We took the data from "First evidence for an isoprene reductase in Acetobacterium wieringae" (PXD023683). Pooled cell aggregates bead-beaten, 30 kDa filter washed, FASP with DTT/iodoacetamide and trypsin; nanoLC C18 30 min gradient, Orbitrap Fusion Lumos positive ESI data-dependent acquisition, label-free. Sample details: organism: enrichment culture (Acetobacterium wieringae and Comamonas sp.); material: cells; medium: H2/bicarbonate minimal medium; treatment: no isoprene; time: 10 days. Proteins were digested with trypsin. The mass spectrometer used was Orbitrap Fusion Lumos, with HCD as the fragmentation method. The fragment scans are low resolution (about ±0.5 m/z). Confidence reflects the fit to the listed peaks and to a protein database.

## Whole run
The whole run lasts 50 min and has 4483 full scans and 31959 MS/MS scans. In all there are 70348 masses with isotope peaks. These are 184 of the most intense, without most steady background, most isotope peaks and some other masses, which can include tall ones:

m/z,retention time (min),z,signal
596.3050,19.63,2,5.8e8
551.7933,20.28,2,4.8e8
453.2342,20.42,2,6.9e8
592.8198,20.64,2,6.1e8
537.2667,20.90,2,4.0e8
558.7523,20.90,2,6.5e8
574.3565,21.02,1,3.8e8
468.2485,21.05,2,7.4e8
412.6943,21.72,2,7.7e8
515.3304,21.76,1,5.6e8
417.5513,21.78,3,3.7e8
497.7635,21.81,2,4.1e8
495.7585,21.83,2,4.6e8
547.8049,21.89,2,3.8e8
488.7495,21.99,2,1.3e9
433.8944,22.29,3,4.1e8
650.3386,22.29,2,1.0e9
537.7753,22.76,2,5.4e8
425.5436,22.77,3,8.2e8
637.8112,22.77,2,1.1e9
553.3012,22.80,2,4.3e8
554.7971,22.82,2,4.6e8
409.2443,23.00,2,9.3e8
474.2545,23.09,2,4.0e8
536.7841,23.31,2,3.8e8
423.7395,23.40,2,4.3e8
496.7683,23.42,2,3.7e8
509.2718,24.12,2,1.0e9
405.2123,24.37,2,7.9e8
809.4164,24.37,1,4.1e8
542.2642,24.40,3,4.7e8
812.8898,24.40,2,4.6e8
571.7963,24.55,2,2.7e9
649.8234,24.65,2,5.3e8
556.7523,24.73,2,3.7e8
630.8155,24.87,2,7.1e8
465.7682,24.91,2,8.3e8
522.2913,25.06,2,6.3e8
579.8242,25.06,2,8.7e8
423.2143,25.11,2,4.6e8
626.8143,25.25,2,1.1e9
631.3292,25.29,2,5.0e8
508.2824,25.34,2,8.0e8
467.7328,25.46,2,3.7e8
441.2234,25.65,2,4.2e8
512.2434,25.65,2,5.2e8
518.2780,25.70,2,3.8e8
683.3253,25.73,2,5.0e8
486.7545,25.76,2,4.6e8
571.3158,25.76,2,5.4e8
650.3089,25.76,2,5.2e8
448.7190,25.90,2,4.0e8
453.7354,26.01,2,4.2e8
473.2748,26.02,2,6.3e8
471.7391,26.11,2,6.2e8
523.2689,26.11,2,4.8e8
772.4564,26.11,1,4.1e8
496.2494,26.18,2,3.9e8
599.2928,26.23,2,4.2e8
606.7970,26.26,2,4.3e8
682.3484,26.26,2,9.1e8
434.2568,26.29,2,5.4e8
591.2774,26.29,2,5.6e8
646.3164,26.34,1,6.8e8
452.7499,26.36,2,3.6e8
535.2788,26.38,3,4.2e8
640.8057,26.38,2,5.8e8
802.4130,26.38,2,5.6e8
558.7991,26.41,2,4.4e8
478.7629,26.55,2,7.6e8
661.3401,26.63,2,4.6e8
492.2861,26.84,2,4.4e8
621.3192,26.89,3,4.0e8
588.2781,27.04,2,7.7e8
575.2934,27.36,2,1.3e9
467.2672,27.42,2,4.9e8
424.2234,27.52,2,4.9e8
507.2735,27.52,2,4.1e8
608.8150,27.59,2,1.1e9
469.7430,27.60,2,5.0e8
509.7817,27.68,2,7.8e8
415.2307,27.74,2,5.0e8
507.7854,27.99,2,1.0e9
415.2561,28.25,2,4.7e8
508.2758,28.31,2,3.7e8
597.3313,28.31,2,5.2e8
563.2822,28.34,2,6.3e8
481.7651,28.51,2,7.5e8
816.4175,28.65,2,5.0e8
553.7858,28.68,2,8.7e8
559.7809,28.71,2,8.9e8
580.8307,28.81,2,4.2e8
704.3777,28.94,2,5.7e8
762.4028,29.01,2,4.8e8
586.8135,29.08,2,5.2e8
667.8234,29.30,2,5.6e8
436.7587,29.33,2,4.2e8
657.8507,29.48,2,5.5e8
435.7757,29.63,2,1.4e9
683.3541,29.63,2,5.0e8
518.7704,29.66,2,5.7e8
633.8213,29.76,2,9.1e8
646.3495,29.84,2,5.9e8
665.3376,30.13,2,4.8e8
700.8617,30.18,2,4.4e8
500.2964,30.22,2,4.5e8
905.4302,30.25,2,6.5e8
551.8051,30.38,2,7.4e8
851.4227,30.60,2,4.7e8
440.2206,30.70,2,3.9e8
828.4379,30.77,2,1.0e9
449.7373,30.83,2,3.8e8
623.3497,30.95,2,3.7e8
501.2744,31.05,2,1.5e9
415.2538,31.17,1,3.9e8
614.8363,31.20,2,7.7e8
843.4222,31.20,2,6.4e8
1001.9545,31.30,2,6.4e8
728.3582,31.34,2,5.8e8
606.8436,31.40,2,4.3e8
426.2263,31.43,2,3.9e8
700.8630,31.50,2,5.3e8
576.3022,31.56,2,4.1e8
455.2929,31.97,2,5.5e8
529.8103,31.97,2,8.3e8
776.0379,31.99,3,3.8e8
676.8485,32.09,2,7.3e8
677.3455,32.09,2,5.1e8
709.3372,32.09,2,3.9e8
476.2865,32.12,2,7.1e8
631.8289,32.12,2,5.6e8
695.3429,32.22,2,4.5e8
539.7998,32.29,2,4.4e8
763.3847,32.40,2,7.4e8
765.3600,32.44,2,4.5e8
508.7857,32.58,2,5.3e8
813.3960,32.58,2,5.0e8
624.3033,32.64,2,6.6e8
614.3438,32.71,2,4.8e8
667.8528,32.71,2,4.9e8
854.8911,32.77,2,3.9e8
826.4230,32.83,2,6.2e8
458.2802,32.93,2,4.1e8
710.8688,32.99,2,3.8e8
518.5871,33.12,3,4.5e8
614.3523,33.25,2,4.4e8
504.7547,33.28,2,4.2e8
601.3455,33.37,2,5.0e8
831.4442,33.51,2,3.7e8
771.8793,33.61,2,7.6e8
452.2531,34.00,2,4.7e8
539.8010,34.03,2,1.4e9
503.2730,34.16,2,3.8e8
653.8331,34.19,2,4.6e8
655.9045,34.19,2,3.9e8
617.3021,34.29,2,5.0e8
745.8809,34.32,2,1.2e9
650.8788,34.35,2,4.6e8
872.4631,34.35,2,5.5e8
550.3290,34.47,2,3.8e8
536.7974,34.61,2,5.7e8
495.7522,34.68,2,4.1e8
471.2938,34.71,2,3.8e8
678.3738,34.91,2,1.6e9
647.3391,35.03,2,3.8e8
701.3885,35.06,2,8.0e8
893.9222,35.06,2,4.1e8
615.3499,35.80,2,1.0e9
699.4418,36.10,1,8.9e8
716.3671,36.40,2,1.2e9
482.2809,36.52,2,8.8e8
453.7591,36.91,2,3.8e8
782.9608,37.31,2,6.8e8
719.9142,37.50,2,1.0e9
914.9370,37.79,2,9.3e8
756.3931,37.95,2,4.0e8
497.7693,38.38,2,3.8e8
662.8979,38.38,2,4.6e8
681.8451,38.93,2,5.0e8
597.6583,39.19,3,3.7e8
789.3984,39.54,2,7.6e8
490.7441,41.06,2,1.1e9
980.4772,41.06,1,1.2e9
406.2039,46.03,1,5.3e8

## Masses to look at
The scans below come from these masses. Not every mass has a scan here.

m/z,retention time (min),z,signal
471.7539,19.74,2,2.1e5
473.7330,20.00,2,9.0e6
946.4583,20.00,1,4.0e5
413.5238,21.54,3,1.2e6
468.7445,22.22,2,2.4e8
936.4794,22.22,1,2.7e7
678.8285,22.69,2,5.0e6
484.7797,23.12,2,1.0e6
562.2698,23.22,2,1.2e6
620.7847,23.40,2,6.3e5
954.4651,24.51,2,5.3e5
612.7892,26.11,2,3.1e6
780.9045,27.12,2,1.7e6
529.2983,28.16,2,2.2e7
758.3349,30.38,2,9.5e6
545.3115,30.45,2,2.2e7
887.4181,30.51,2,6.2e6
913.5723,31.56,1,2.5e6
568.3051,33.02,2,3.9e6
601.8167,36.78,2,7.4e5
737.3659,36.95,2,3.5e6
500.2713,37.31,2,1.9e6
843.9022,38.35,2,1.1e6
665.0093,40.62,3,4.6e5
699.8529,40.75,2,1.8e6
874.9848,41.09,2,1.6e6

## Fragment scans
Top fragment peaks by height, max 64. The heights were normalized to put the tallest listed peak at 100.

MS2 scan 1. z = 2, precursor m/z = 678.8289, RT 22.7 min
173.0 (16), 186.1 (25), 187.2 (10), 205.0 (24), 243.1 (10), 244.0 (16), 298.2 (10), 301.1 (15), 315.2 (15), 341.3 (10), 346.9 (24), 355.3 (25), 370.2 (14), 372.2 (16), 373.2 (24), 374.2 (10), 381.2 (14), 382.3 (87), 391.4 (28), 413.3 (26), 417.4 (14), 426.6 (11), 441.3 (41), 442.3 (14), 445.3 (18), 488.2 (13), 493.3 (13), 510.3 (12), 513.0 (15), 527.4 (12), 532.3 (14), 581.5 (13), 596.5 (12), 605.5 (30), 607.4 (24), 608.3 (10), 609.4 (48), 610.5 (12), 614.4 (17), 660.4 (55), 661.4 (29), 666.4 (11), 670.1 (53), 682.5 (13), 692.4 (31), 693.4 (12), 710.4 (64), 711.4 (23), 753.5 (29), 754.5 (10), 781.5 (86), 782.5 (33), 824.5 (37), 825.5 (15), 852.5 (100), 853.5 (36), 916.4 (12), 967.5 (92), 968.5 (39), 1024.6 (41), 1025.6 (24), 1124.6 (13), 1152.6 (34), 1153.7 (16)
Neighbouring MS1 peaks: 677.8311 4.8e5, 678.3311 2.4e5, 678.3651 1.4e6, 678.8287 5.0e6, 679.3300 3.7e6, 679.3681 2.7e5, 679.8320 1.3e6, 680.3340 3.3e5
Sequence: RVNAPATAADGQGE (confident, 99%)
Assigned peaks: 852.5 b9; 967.5 b10; 781.5 b8; 710.4 b7; 670.1 parent-H2O++; 609.4 b6; 1024.6 b11; 441.3 b4; 968.5 b10 M+1; 853.5 b9 M+1; 1152.6 b12; 782.5 b8 M+1; 692.4 b7-H2O; 605.5 b13++; 753.5 a8; 391.4 b8++; 413.3 a4; 1025.6 b11 M+1; 205.0 y2; 373.2 y4-NH3; 711.4 b7 M+1; 1153.7 b12 M+1; 372.2 y4-H2O; 315.2 y3-H2O; 513.0 b11++; 370.2 b3; 442.3 b4 M+1; 581.5 a6; 1124.6 a12; 682.5 a7; 488.2 y5-NH3; 916.4 y10; 610.5 b6 M+1; 510.3 a5

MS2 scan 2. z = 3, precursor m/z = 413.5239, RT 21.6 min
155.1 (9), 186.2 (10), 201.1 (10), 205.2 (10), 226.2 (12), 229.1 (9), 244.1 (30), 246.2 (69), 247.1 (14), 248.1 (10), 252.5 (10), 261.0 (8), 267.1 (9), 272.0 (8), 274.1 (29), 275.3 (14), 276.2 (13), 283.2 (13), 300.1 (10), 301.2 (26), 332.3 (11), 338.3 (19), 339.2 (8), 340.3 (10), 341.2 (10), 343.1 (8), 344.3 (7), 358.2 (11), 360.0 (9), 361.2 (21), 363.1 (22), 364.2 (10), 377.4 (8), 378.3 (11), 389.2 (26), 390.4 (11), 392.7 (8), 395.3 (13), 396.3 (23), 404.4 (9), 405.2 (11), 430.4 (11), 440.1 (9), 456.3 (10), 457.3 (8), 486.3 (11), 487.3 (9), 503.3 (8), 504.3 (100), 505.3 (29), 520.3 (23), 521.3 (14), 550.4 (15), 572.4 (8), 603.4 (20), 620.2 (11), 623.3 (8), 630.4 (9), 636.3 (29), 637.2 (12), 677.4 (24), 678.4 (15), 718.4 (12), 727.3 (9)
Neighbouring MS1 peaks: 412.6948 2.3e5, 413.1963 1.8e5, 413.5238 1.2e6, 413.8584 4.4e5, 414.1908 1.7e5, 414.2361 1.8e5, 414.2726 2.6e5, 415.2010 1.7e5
Sequence: unidentified

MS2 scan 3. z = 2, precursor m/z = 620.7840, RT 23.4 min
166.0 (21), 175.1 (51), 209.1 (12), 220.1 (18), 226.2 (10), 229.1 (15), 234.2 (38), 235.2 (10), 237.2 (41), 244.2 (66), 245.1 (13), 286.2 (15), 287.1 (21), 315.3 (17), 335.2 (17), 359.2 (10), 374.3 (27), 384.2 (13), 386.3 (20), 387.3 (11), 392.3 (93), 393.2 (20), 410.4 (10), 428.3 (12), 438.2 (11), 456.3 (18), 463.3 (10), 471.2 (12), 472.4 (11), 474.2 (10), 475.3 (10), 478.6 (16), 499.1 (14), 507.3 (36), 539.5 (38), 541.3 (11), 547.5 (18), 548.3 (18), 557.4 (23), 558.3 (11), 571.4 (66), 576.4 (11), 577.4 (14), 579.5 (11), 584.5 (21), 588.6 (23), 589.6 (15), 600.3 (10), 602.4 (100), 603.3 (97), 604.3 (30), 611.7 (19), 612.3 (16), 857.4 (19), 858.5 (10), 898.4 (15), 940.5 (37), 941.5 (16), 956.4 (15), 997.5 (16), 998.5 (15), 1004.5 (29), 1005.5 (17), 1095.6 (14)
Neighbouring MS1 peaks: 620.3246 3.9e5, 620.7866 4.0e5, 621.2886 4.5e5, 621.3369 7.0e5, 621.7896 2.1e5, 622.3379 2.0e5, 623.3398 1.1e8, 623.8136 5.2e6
Sequence: VHM(ox)SEYYAPK (confident, 99%)
Assigned peaks: 244.2 y2; 571.4 y9++; 237.2 b2; 1004.5 y8; 857.4 y7; 611.7 parent-H2O++; 315.3 y3; 1005.5 y8 M+1; 997.5 b8; 384.2 b3; 471.2 b4; 209.1 a2; 858.5 y7 M+1; 600.3 b5; 226.2 y2-H2O

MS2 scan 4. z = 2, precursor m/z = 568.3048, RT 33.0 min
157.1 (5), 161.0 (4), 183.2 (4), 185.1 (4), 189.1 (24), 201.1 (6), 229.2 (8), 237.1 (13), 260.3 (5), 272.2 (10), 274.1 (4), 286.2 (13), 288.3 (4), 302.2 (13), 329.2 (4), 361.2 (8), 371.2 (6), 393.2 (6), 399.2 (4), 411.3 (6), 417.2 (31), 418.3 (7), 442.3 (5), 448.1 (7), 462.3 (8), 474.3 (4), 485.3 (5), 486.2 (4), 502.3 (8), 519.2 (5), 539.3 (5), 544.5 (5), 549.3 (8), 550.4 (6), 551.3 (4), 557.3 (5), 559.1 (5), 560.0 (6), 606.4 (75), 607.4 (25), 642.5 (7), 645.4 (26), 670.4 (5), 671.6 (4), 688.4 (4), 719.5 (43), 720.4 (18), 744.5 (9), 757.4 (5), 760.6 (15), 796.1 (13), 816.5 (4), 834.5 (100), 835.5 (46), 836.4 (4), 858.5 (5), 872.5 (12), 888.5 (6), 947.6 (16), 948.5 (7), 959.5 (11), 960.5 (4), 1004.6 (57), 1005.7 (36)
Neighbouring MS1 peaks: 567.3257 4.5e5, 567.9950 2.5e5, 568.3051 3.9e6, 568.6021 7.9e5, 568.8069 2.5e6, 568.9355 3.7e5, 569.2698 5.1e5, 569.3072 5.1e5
Sequence: MGIDIGSTTIK (confident, 99%)
Assigned peaks: 834.5 y8; 606.4 y6; 1004.6 y10; 835.5 y8 M+1; 719.5 y7; 1005.7 y10 M+1; 417.2 b4; 607.4 y6 M+1; 189.1 b2; 720.4 y7 M+1; 947.6 y9; 302.2 b3; 549.3 y5; 502.3 a5; 462.3 y4; 361.2 y3; 418.3 b4 M+1; 948.5 y9 M+1; 260.3 y2; 757.4 b8-H2O; 858.5 b9-H2O; 474.3 y9++; 274.1 a3; 816.5 y8-H2O; 161.0 a2; 399.2 b4-H2O

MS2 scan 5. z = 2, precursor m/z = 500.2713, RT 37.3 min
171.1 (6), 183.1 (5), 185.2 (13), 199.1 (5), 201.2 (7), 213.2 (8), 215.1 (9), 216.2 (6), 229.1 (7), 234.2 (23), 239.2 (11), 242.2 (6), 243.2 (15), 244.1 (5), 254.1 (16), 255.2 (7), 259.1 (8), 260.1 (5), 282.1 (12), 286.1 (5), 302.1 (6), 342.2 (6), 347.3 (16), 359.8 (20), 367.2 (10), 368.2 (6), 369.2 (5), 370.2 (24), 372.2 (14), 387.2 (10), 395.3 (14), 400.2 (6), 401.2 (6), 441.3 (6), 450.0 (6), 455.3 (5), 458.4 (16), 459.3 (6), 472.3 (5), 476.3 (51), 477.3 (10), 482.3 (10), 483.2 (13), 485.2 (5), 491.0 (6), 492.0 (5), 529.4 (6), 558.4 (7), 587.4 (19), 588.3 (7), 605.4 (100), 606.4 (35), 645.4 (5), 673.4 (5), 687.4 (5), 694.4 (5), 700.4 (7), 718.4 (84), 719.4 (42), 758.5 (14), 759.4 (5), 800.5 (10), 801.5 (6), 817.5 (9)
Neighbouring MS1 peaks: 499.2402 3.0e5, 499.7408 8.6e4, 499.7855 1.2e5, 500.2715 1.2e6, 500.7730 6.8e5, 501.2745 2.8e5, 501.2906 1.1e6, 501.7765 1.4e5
Sequence: (pyro)-QAVLEELSK (confident, 99%)
Assigned peaks: 605.4 y5; 718.4 y6; 476.3 y4; 719.4 y6 M+1; 606.4 y5 M+1; 234.2 y2; 359.8 y6++; 587.4 y5-H2O; 458.4 y4-H2O; 347.3 y3; 254.1 a3; 395.3 b4; 282.1 b3; 800.5 y7-NH3; 477.3 y4 M+1; 817.5 y7; 700.4 y6-H2O; 801.5 y7-NH3 M+1; 183.1 b2

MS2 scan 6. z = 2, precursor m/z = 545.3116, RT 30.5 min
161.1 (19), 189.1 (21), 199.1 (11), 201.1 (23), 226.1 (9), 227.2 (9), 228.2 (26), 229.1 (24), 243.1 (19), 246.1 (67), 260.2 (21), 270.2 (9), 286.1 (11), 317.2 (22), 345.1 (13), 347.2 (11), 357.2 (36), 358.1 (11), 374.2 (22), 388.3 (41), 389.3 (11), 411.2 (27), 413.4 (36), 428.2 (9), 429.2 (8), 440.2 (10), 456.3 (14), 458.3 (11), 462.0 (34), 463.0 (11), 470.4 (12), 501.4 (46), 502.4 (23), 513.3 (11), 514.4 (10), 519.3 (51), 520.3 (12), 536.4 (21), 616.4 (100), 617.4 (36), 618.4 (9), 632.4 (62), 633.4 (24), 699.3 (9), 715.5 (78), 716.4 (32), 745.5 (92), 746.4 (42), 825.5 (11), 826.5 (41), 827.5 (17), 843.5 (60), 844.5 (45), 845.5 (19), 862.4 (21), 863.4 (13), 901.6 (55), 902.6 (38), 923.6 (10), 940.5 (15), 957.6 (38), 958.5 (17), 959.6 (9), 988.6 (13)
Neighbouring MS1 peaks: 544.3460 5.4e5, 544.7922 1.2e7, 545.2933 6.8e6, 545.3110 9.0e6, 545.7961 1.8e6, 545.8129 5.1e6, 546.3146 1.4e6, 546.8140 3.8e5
Sequence: TSGVLLGDTVK (confident, 99%)
Assigned peaks: 745.5 y7; 246.1 b3 or y2; 632.4 y6; 901.6 y9; 519.3 y5; 844.5 y8 or b9; 746.4 y7 M+1; 902.6 y9 M+1; 228.2 b3-H2O or y2-H2O; 633.4 y6 M+1; 317.2 a4; 189.1 b2; 260.2 y5++; 536.4 parent-H2O++; 161.1 a2; 345.1 b4; 988.6 y10; 520.3 y5 M+1; 347.2 y3; 458.3 b5; 440.2 b5-H2O

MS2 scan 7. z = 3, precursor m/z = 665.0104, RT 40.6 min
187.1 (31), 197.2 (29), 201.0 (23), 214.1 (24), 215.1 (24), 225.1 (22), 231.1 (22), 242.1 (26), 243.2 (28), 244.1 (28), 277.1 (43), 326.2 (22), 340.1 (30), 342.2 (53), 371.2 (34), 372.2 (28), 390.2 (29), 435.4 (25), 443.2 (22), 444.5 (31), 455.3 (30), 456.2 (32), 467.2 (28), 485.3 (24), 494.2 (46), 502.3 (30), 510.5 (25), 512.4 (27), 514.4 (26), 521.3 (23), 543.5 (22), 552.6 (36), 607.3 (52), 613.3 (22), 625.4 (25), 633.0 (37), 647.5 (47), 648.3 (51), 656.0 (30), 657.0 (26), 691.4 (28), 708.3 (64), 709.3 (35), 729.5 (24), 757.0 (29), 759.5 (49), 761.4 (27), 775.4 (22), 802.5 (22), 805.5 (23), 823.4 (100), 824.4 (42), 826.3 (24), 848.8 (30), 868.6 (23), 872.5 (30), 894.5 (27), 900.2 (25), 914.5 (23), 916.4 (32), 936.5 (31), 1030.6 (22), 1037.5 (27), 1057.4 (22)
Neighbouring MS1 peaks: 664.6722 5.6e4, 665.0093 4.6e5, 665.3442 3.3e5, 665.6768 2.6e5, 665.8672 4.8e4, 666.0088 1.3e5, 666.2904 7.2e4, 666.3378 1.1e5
Sequence: VNQIGTLTETLDTIEM(ox)AK (confident, 99%)
Assigned peaks: 823.4 y7; 708.3 y6; 342.2 b3; 607.3 y5; 494.2 y4; 824.4 y7 M+1; 709.3 y6 M+1; 936.5 y8; 455.3 b4; 512.4 b5; 1037.5 y9; 625.4 y11-H2O++; 826.3 y15++; 214.1 b2; 613.3 b6

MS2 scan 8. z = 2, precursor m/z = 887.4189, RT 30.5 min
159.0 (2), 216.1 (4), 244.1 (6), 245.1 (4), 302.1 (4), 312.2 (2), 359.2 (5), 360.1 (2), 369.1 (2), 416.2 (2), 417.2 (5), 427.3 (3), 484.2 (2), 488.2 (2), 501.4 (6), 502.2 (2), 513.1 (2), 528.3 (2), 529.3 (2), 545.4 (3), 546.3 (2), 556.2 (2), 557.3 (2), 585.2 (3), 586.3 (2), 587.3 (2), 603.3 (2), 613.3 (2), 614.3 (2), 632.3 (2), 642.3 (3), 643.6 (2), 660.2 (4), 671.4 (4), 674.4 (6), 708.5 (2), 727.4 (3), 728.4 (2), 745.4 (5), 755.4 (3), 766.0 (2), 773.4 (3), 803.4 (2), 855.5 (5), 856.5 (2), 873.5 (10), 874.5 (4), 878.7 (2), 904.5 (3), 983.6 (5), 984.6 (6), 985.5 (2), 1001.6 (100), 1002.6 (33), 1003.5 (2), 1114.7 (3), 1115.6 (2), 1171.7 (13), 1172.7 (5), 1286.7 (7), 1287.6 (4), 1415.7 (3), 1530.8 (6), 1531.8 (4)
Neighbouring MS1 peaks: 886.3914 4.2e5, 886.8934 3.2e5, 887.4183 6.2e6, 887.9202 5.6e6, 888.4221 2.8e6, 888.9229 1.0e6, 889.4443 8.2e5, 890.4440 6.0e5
Sequence: GWDEDGIPTEERLEK (confident, 99%)
Assigned peaks: 1001.6 y8; 1002.6 y8 M+1; 1171.7 y10; 1286.7 y11; 244.1 b2; 1530.8 y13; 984.6 y8-NH3; 674.4 y5; 501.4 y8++; 1172.7 y10 M+1; 359.2 b3; 745.4 a7; 983.6 y8-H2O; 216.1 a2; 1287.6 y11 M+1; 660.2 b6; 1531.8 y13 M+1; 545.4 y4; 1114.7 y9; 642.3 b6-H2O; 755.4 b7-H2O; 1415.7 y12; 904.5 y7; 585.2 b5-H2O; 773.4 b7; 159.0 immonium W; 603.3 b5; 878.7 parent-H2O++; 1115.6 y9 M+1; 803.4 y6; 985.5 y8-NH3 M+1; 488.2 b4

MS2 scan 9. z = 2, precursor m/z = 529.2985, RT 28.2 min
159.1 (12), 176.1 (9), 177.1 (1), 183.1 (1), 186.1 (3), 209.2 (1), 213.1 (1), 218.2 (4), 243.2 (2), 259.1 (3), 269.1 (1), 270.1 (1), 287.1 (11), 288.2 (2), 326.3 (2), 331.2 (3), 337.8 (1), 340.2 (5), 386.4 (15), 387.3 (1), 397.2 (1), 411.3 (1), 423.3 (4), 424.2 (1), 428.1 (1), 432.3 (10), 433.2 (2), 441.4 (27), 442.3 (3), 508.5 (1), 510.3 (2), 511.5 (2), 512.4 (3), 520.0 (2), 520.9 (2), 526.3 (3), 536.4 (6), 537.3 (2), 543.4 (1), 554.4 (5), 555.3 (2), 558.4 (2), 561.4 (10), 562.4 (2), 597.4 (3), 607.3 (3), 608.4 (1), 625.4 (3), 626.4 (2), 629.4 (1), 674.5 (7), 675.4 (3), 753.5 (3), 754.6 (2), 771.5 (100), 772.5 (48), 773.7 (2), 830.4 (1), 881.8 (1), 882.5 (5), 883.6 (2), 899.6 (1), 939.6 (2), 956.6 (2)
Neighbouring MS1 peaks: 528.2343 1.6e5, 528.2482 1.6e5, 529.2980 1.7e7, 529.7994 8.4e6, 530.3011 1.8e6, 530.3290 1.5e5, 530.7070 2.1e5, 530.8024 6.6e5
Sequence: TGQPLETIAK (confident, 99%)
Assigned peaks: 771.5 y7; 772.5 y7 M+1; 441.4 y8-H2O++; 386.4 y7++; 159.1 b2; 287.1 b3; 561.4 y5; 432.3 y4; 674.5 y6; 882.5 y8-NH3; 218.2 y2; 331.2 y3; 259.1 a3; 753.5 y7-H2O; 675.4 y6 M+1; 956.6 y9; 433.2 y4 M+1; 562.4 y5 M+1; 754.6 y7-H2O M+1

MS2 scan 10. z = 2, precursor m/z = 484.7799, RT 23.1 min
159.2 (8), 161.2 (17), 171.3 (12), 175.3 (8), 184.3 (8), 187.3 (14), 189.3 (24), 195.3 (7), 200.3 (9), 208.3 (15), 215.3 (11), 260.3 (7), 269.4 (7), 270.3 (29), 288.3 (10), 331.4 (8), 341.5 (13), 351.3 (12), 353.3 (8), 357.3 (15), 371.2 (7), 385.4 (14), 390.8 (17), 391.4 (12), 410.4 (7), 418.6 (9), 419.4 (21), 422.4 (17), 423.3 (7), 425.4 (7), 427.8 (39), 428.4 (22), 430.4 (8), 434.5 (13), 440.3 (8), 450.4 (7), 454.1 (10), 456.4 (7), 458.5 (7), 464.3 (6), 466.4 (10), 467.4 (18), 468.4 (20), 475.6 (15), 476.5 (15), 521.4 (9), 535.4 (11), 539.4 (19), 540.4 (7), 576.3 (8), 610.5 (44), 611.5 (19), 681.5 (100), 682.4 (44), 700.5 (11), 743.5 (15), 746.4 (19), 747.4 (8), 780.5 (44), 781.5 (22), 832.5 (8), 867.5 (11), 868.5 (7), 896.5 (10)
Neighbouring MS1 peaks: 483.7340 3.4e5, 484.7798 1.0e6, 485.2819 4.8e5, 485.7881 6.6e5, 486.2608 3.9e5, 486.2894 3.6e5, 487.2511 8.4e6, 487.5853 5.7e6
Sequence: TSVAAAHALK (confident, 99%)
Assigned peaks: 681.5 y7; 610.5 y6; 780.5 y8; 682.4 y7 M+1; 270.3 b3-H2O or y5++; 189.3 b2; 781.5 y8 M+1; 468.4 y4; 539.4 y5; 611.5 y6 M+1; 161.2 a2; 390.8 y8++; 341.5 y7++; 434.5 y9++; 867.5 y9; 288.3 b3; 430.4 b5; 331.4 y3; 868.5 y9 M+1; 540.4 y5 M+1; 450.4 y4-H2O

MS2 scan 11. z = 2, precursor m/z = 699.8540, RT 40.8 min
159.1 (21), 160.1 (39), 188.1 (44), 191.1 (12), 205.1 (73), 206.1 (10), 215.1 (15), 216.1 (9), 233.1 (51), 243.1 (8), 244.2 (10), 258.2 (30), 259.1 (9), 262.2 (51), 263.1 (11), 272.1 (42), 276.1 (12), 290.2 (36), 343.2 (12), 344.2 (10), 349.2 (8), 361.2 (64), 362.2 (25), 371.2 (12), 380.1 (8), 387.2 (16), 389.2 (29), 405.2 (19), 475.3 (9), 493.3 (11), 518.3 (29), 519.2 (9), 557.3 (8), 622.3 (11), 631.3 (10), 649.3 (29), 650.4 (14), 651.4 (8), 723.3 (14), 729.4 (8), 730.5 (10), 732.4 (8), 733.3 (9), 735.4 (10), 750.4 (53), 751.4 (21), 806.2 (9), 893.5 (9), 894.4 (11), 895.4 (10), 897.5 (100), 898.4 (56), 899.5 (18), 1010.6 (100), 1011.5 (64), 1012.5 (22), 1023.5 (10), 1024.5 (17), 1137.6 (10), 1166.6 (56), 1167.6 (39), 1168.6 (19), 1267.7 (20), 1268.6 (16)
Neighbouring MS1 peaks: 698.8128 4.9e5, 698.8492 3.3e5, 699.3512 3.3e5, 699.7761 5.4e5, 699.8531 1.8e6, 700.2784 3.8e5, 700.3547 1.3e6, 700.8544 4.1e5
Sequence: MTGVIFTMLEEK (confident, 99%)
Assigned peaks: 897.5 y7; 1010.6 y8; 205.1 a2; 1011.5 y8 M+1; 361.2 a4; 1166.6 y10; 898.4 y7 M+1; 750.4 y6; 233.1 b2; 262.2 a3; 272.1 b3-H2O; 1167.6 y10 M+1; 290.2 b3; 258.2 y2-H2O; 649.3 y5 or b6; 389.2 b4; 518.3 y4; 751.4 y6 M+1; 1267.7 y11; 405.2 y3; 387.2 y3-H2O; 1268.6 y11 M+1; 215.1 b2-H2O; 371.2 b4-H2O; 276.1 y2; 631.3 b6-H2O or y5-H2O; 519.2 y4 M+1; 732.4 b7-H2O or y6-H2O

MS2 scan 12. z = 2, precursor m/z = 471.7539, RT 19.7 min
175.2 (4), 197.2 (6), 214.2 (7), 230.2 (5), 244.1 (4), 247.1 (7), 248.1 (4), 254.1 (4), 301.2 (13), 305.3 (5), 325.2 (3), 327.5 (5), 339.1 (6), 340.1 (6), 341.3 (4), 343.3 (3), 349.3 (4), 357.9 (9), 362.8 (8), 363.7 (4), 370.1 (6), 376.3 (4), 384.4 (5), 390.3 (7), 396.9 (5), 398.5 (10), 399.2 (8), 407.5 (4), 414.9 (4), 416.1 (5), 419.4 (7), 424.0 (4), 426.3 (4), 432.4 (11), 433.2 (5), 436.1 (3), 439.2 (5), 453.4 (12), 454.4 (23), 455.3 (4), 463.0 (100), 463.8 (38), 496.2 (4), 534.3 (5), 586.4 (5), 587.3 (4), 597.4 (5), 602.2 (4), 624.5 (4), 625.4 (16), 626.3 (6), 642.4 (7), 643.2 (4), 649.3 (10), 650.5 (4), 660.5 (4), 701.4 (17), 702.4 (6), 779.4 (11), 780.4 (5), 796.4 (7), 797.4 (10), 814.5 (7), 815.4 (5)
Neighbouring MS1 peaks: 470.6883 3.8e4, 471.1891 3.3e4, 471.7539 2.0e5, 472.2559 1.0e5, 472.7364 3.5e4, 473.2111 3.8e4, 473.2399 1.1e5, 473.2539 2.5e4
Sequence: no peptide assigned

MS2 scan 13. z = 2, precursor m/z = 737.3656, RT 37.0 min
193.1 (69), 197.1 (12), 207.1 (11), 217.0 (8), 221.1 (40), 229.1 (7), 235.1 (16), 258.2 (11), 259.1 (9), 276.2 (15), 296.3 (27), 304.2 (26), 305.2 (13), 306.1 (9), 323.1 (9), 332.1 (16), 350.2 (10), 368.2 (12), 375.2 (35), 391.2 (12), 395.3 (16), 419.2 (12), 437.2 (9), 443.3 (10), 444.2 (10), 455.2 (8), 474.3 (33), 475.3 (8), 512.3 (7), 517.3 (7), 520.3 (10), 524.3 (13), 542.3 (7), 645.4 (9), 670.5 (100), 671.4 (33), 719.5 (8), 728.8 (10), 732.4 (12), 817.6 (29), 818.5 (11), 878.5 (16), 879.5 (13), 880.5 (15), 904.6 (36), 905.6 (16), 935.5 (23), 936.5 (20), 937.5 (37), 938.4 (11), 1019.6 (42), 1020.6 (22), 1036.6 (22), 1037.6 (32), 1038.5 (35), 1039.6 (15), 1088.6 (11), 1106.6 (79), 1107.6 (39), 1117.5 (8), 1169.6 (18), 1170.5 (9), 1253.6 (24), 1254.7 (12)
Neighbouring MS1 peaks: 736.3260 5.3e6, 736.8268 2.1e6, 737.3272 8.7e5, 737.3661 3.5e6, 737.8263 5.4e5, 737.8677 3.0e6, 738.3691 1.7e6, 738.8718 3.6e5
Sequence: GYFSDSFPVVVEK (confident, 99%)
Assigned peaks: 670.5 y6; 1106.6 y10; 193.1 a2; 1019.6 y9; 221.1 b2; 1107.6 y10 M+1; 904.6 y8; 375.2 y3; 474.3 y4; 671.4 y6 M+1; 817.6 y7; 1253.6 y11; 1020.6 y9 M+1; 905.6 y8 M+1; 276.2 y2; 368.2 b3; 1254.7 y11 M+1; 1088.6 y10-H2O; 258.2 y2-H2O; 818.5 y7 M+1; 350.2 b3-H2O; 437.2 b4-H2O; 475.3 y4 M+1; 455.2 b4; 542.3 a5

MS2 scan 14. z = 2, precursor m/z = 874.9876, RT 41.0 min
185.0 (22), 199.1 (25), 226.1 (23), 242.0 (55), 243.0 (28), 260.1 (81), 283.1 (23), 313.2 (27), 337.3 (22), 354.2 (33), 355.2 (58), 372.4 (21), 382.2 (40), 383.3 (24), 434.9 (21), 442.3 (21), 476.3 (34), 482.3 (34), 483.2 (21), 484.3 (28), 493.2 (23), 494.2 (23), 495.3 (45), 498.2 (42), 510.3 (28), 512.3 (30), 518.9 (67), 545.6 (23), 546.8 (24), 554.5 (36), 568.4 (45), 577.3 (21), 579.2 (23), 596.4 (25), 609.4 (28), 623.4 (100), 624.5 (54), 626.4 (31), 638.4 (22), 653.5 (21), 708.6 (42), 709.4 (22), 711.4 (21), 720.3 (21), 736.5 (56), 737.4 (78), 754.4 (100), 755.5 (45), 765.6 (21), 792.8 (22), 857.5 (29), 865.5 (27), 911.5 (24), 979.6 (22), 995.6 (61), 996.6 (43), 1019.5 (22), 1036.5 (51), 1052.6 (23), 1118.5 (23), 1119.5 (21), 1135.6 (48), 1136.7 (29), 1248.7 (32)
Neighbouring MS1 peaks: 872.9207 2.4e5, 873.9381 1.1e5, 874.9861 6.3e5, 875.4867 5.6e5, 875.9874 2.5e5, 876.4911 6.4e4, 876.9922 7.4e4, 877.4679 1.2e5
Sequence: LAQANQQPQGVLQLLQ (confident, 99%)
Assigned peaks: 754.4 b7; 260.1 y2; 737.4 b7-NH3; 995.6 y9; 355.2 y3-H2O; 242.0 y2-H2O; 1036.5 b10; 1135.6 b11; 755.5 b7 M+1; 996.6 y9 M+1; 498.2 b5; 1248.7 b12; 626.4 b6; 1136.7 b11 M+1; 609.4 b6-NH3; 484.3 y4-NH3; 313.2 b3; 596.4 y5-H2O; 1118.5 b11-NH3; 1019.5 b10-NH3; 979.6 b9; 185.0 b2

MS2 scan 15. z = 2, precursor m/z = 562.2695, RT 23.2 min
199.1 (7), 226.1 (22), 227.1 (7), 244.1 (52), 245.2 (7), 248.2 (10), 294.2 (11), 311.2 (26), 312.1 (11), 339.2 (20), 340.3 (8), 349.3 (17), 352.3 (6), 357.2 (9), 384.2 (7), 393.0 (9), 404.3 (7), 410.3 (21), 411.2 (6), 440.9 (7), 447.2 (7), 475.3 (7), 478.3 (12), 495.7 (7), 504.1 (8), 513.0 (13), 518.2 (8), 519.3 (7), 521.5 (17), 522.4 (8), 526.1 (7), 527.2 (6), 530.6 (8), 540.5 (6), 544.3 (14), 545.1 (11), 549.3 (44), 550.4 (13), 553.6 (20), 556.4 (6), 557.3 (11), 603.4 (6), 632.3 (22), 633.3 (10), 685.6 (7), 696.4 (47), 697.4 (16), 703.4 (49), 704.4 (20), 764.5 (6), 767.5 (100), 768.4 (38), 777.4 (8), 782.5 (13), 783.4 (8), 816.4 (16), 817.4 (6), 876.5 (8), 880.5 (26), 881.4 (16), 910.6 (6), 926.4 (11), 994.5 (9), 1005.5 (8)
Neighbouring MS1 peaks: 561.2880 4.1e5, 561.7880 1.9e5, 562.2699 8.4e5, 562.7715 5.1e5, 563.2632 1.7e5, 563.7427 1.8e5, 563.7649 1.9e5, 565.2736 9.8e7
Sequence: ENIAM(ox)AETTK (confident, 99%)
Assigned peaks: 767.5 y7; 244.1 b2; 696.4 y6; 549.3 y5; 768.4 y7 M+1; 880.5 y8; 226.1 b2-H2O; 410.3 b4-H2O; 339.2 b3-H2O; 553.6 parent-H2O++; 349.3 y3; 881.4 y8 M+1; 697.4 y6 M+1; 550.4 y5 M+1; 478.3 y4; 557.3 b5-H2O; 248.2 y2; 994.5 y9; 357.2 b3; 876.5 b8; 384.2 y7++; 440.9 y8++

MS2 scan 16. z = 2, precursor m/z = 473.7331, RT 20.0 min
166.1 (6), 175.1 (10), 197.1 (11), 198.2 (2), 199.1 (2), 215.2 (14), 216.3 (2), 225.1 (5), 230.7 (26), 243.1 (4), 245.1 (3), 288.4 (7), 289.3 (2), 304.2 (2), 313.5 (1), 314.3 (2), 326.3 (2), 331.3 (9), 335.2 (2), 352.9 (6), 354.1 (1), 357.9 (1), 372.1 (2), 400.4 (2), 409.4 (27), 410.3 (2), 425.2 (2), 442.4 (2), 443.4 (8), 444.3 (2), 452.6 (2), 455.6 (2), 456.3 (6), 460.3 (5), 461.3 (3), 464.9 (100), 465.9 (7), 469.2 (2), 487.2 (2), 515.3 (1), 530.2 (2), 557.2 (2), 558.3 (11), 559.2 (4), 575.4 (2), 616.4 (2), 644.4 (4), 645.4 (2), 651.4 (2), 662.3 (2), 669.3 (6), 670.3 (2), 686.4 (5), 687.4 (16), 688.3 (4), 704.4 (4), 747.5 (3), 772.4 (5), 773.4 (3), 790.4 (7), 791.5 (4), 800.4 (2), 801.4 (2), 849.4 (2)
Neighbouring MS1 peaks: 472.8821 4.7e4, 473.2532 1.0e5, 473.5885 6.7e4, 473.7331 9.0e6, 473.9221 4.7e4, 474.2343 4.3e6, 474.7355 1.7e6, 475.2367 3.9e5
Sequence: ELEDERR (confident, 99%)
Assigned peaks: 464.9 parent-H2O++; 409.4 y6++; 687.4 y5-NH3; 215.2 a2; 558.3 y4-NH3; 175.1 y1; 331.3 y2; 443.4 y3-NH3; 225.1 b2-H2O; 772.4 b6; 686.4 y5-H2O; 460.3 y3; 704.4 y5; 559.2 y4-NH3 M+1; 243.1 b2; 688.3 y5-NH3 M+1; 773.4 b6 M+1; 575.4 y4; 487.2 b4; 314.3 y2-NH3; 469.2 b4-H2O; 444.3 y3-NH3 M+1

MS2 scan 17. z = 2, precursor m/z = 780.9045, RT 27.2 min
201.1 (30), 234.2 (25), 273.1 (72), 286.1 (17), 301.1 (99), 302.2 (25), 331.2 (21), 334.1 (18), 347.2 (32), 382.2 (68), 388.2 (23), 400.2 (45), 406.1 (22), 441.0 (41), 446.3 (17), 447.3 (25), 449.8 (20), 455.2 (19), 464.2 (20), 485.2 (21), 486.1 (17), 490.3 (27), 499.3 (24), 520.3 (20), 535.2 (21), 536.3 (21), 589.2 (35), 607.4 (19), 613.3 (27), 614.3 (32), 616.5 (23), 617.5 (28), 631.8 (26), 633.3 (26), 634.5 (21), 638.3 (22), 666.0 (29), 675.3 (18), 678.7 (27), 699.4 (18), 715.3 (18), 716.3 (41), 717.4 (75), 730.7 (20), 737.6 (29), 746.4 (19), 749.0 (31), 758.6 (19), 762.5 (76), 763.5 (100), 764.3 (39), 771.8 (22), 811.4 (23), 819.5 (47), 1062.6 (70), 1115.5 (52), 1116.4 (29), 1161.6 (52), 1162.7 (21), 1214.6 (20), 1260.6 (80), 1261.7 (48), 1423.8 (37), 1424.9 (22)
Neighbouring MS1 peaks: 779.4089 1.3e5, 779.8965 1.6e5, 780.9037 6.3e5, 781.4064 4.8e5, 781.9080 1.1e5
Sequence: HYVVNESSAQVLSK (confident, 99%)
Assigned peaks: 301.1 b2; 1260.6 y12; 273.1 a2; 1062.6 y10; 382.2 b3-H2O; 1115.5 b10; 1161.6 y11; 1261.7 y12 M+1; 819.5 y8; 400.2 b3; 1423.8 y13; 347.2 y3; 1116.4 b10 M+1; 613.3 b5; 234.2 y2; 499.3 b4; 811.4 b7-H2O; 771.8 parent-H2O++; 1424.9 y13 M+1; 1162.7 y11 M+1; 1214.6 b11; 446.3 y4

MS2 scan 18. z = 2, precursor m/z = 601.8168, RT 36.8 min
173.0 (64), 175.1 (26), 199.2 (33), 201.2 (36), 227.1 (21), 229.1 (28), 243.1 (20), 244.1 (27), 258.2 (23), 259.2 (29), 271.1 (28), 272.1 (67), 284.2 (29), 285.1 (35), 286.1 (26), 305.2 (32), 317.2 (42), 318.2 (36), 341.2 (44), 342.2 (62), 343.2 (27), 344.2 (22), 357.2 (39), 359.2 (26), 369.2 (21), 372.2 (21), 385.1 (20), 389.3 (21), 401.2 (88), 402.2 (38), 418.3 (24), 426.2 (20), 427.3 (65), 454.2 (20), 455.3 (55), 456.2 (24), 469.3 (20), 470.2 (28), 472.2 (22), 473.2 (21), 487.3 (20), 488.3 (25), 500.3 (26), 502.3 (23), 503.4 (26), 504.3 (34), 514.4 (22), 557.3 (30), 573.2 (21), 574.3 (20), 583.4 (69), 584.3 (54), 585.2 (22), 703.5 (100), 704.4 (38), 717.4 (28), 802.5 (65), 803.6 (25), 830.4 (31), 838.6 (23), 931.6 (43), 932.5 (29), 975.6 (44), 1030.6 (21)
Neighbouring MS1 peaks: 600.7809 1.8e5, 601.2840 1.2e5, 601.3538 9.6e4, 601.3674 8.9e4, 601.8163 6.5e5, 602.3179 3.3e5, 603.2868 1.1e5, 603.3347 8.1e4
Sequence: (carb)-EVEVGEVLTGK (probable, 85%)
Assigned peaks: 703.5 y7; 401.2 b3; 272.1 b2; 802.5 y8; 173.0 b1; 931.6 y9; 704.4 y7 M+1; 305.2 y3; 557.3 b5; 932.5 y9 M+1; 244.1 a2; 500.3 b4; 803.6 y8 M+1; 418.3 y4; 472.2 a4; 1030.6 y10

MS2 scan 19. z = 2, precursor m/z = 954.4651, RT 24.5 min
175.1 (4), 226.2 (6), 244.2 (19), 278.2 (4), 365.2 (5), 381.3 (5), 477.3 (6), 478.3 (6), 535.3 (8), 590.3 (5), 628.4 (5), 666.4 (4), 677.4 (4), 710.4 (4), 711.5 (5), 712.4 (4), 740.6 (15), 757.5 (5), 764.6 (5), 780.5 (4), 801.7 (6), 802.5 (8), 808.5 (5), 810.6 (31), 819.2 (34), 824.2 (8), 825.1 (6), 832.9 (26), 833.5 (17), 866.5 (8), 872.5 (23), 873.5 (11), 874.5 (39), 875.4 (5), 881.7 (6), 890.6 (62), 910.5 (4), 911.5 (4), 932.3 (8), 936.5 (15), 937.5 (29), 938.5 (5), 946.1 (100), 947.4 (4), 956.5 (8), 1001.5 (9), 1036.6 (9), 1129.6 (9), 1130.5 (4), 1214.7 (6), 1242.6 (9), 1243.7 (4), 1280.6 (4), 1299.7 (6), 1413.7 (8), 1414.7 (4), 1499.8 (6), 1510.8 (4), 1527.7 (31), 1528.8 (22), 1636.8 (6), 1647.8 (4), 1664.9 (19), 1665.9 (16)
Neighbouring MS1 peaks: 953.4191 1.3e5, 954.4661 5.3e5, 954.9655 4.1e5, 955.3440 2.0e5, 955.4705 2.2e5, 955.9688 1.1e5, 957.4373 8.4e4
Sequence: RGTALEEDEQLGNNHPK (confident, 99%)
Assigned peaks: 1527.7 b14; 832.9 b15++; 872.5 b8; 1528.8 b14 M+1; 244.2 y2; 1664.9 b15; 1665.9 b15 M+1; 873.5 b8 M+1; 1242.6 b11; 1001.5 b9; 1129.6 b10; 1036.6 y9; 1413.7 b13; 1214.7 a11; 1636.8 a15; 477.3 y4-H2O; 1499.8 a14; 226.2 y2-H2O; 1299.7 b12; 628.4 b6; 381.3 y3; 757.5 b7; 666.4 y6; 1510.8 b14-NH3; 1130.5 b10 M+1; 1647.8 b15-NH3; 1280.6 y11; 1243.7 b11 M+1; 1414.7 b13 M+1

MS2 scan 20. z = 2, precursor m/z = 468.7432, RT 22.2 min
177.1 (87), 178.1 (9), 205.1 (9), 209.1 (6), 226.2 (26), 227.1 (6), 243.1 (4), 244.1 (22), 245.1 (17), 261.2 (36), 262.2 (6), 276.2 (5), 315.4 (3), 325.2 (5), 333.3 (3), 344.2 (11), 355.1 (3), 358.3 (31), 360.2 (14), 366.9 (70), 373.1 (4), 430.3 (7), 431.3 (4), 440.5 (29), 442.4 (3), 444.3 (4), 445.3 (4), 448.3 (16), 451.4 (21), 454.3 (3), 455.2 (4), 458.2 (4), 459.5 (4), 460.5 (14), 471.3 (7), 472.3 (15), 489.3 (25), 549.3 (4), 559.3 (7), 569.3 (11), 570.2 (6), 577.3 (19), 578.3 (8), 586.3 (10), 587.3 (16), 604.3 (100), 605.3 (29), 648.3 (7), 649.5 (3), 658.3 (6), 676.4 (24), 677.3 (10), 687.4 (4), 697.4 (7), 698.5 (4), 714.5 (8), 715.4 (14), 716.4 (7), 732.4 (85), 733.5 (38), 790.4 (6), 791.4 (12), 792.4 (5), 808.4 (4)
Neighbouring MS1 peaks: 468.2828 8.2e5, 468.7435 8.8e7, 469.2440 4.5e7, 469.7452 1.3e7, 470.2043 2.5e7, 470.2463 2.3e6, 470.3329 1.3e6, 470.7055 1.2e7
Sequence: GFKDEVNK (confident, 99%)
Assigned peaks: 604.3 y5; 177.1 a2; 732.4 y6; 366.9 y6++; 733.5 y6 M+1; 261.2 y2; 440.5 y7++; 605.3 y5 M+1; 489.3 y4; 676.4 b6; 244.1 y2-NH3; 577.3 b5; 448.3 b4; 587.3 y5-NH3; 472.3 y4-NH3; 360.2 y3; 715.4 y6-NH3; 586.3 y5-H2O; 677.3 b6 M+1; 205.1 b2; 578.3 b5 M+1; 714.5 y6-H2O; 471.3 y4-H2O; 559.3 b5-H2O; 716.4 y6-NH3 M+1; 430.3 b4-H2O; 790.4 b7; 658.3 b6-H2O; 549.3 a5; 333.3 b3

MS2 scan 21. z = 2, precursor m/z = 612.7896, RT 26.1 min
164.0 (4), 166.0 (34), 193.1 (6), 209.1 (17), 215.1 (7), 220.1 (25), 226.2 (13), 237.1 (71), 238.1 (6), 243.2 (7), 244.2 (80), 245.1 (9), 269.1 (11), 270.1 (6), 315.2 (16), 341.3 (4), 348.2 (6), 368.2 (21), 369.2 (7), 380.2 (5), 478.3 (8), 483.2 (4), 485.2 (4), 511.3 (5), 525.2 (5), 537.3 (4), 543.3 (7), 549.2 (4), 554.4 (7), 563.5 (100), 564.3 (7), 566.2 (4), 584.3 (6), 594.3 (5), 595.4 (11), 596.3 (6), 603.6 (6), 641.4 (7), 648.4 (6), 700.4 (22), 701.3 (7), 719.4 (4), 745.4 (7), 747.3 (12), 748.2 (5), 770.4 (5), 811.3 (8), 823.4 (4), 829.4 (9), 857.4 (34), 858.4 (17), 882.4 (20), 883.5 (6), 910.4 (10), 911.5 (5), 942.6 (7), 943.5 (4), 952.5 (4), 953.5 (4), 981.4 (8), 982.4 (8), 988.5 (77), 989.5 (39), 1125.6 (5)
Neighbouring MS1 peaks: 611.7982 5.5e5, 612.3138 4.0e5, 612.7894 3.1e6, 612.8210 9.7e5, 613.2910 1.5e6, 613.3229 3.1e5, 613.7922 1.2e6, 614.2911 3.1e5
Against scan 3, this peptide measures about 15.99 Da lighter. Shared peaks include that scan's b2, y2, y3 and y7. Shifted by that mass, divided by the ion's charge: that scan's b3 to 368.2, b5 to 584.3, b8 to 981.4, y8 to 988.5, y9++ to 563.5.
Sequence: VHMSEYYAPK (confident, 99%)
Assigned peaks: 563.5 y9++; 244.2 y2; 988.5 y8; 237.1 b2; 989.5 y8 M+1; 857.4 y7; 220.1 b2-NH3; 368.2 b3; 882.4 a7; 209.1 a2; 858.4 y7 M+1; 315.2 y3; 226.2 y2-H2O; 747.3 b6; 910.4 b7; 981.4 b8; 478.3 y4; 641.4 y5; 369.2 b3 M+1; 584.3 b5; 748.2 b6 M+1; 770.4 y6; 1125.6 y9; 911.5 b7 M+1; 566.2 b5-H2O

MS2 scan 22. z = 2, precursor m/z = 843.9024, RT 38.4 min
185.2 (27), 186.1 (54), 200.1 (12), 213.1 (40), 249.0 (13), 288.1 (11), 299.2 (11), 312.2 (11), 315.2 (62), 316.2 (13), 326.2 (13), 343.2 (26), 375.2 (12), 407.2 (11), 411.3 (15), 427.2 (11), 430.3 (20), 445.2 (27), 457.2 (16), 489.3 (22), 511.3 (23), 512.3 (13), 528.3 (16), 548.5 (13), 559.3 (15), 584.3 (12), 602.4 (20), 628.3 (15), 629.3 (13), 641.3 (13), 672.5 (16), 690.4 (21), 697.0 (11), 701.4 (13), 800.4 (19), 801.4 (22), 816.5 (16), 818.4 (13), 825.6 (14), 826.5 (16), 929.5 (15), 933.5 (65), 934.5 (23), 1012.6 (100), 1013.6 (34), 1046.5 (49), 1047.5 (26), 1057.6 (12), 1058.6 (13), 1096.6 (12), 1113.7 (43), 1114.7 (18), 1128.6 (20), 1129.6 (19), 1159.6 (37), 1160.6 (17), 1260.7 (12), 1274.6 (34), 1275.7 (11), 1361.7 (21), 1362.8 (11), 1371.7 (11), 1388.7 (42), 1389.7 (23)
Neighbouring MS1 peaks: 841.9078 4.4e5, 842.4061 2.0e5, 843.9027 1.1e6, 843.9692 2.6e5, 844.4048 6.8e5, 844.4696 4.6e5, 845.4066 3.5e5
Sequence: ANINDLLDQMEDPAK (confident, 99%)
Assigned peaks: 933.5 y8; 315.2 y3; 186.1 b2; 1046.5 y9; 1388.7 y12; 1159.6 y10; 1274.6 y11; 1047.5 y9 M+1; 1389.7 y12 M+1; 934.5 y8 M+1; 511.3 b5-NH3; 801.4 y7-NH3; 690.4 y6; 1128.6 b10; 430.3 y4; 800.4 y7-H2O; 1160.6 y10 M+1; 528.3 b5; 559.3 y5; 818.4 y7; 641.3 b6; 200.1 y2-H2O; 1275.7 y11 M+1; 1371.7 y12-NH3; 299.2 b3

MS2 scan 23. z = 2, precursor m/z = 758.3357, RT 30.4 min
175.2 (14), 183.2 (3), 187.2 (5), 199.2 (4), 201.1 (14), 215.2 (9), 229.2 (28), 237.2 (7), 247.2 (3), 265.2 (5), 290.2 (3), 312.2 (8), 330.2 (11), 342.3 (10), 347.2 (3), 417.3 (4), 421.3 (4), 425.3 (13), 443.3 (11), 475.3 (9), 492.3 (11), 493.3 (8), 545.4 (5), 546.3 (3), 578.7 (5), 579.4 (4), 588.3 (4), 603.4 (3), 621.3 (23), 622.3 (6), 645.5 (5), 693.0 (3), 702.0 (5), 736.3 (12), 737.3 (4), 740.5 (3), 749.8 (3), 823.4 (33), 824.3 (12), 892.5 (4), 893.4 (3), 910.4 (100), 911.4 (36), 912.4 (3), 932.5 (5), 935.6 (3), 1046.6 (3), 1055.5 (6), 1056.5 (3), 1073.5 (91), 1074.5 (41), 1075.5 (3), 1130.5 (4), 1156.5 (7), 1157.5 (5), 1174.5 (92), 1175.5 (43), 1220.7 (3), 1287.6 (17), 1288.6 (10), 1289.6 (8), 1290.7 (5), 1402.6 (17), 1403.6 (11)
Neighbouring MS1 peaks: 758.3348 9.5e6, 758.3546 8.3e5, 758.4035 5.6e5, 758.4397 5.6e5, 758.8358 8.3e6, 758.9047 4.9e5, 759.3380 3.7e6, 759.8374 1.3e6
Sequence: IDITYSSDEAMDR (confident, 99%)
Assigned peaks: 910.4 y8; 1174.5 y10; 1073.5 y9; 1175.5 y10 M+1; 1074.5 y9 M+1; 911.4 y8 M+1; 823.4 y7; 229.2 b2; 621.3 y5; 1402.6 y12; 1287.6 y11; 175.2 y1; 201.1 a2; 425.3 b4-H2O; 824.3 y7 M+1; 736.3 y6; 492.3 y4; 443.3 b4; 1403.6 y12 M+1; 1288.6 y11 M+1; 342.3 b3; 475.3 y4-NH3; 1156.5 y10-H2O; 622.3 y5 M+1; 1055.5 y9-H2O; 702.0 y12++; 737.3 y6 M+1; 892.5 y8-H2O; 421.3 y3; 588.3 b5-H2O; 603.4 y5-H2O; 290.2 y2

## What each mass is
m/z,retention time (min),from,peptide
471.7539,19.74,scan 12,unlabelled
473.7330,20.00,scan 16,ELEDERR
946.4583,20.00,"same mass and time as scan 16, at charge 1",ELEDERR
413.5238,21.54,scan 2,unlabelled
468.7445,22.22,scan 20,GFKDEVNK
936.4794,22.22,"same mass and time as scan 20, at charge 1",GFKDEVNK
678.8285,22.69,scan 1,RVNAPATAADGQGE
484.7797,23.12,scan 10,TSVAAAHALK
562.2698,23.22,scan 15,ENIAM(ox)AETTK
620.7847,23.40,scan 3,VHM(ox)SEYYAPK
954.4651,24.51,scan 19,RGTALEEDEQLGNNHPK
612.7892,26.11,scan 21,VHMSEYYAPK
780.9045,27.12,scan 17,HYVVNESSAQVLSK
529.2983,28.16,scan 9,TGQPLETIAK
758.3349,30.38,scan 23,IDITYSSDEAMDR
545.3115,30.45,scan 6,TSGVLLGDTVK
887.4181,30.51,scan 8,GWDEDGIPTEERLEK
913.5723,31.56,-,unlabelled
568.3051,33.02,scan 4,MGIDIGSTTIK
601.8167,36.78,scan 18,(carb)-EVEVGEVLTGK
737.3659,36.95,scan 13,GYFSDSFPVVVEK
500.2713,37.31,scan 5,(pyro)-QAVLEELSK
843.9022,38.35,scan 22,ANINDLLDQMEDPAK
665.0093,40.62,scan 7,VNQIGTLTETLDTIEM(ox)AK
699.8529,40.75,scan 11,MTGVIFTMLEEK
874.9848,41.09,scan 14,LAQANQQPQGVLQLLQ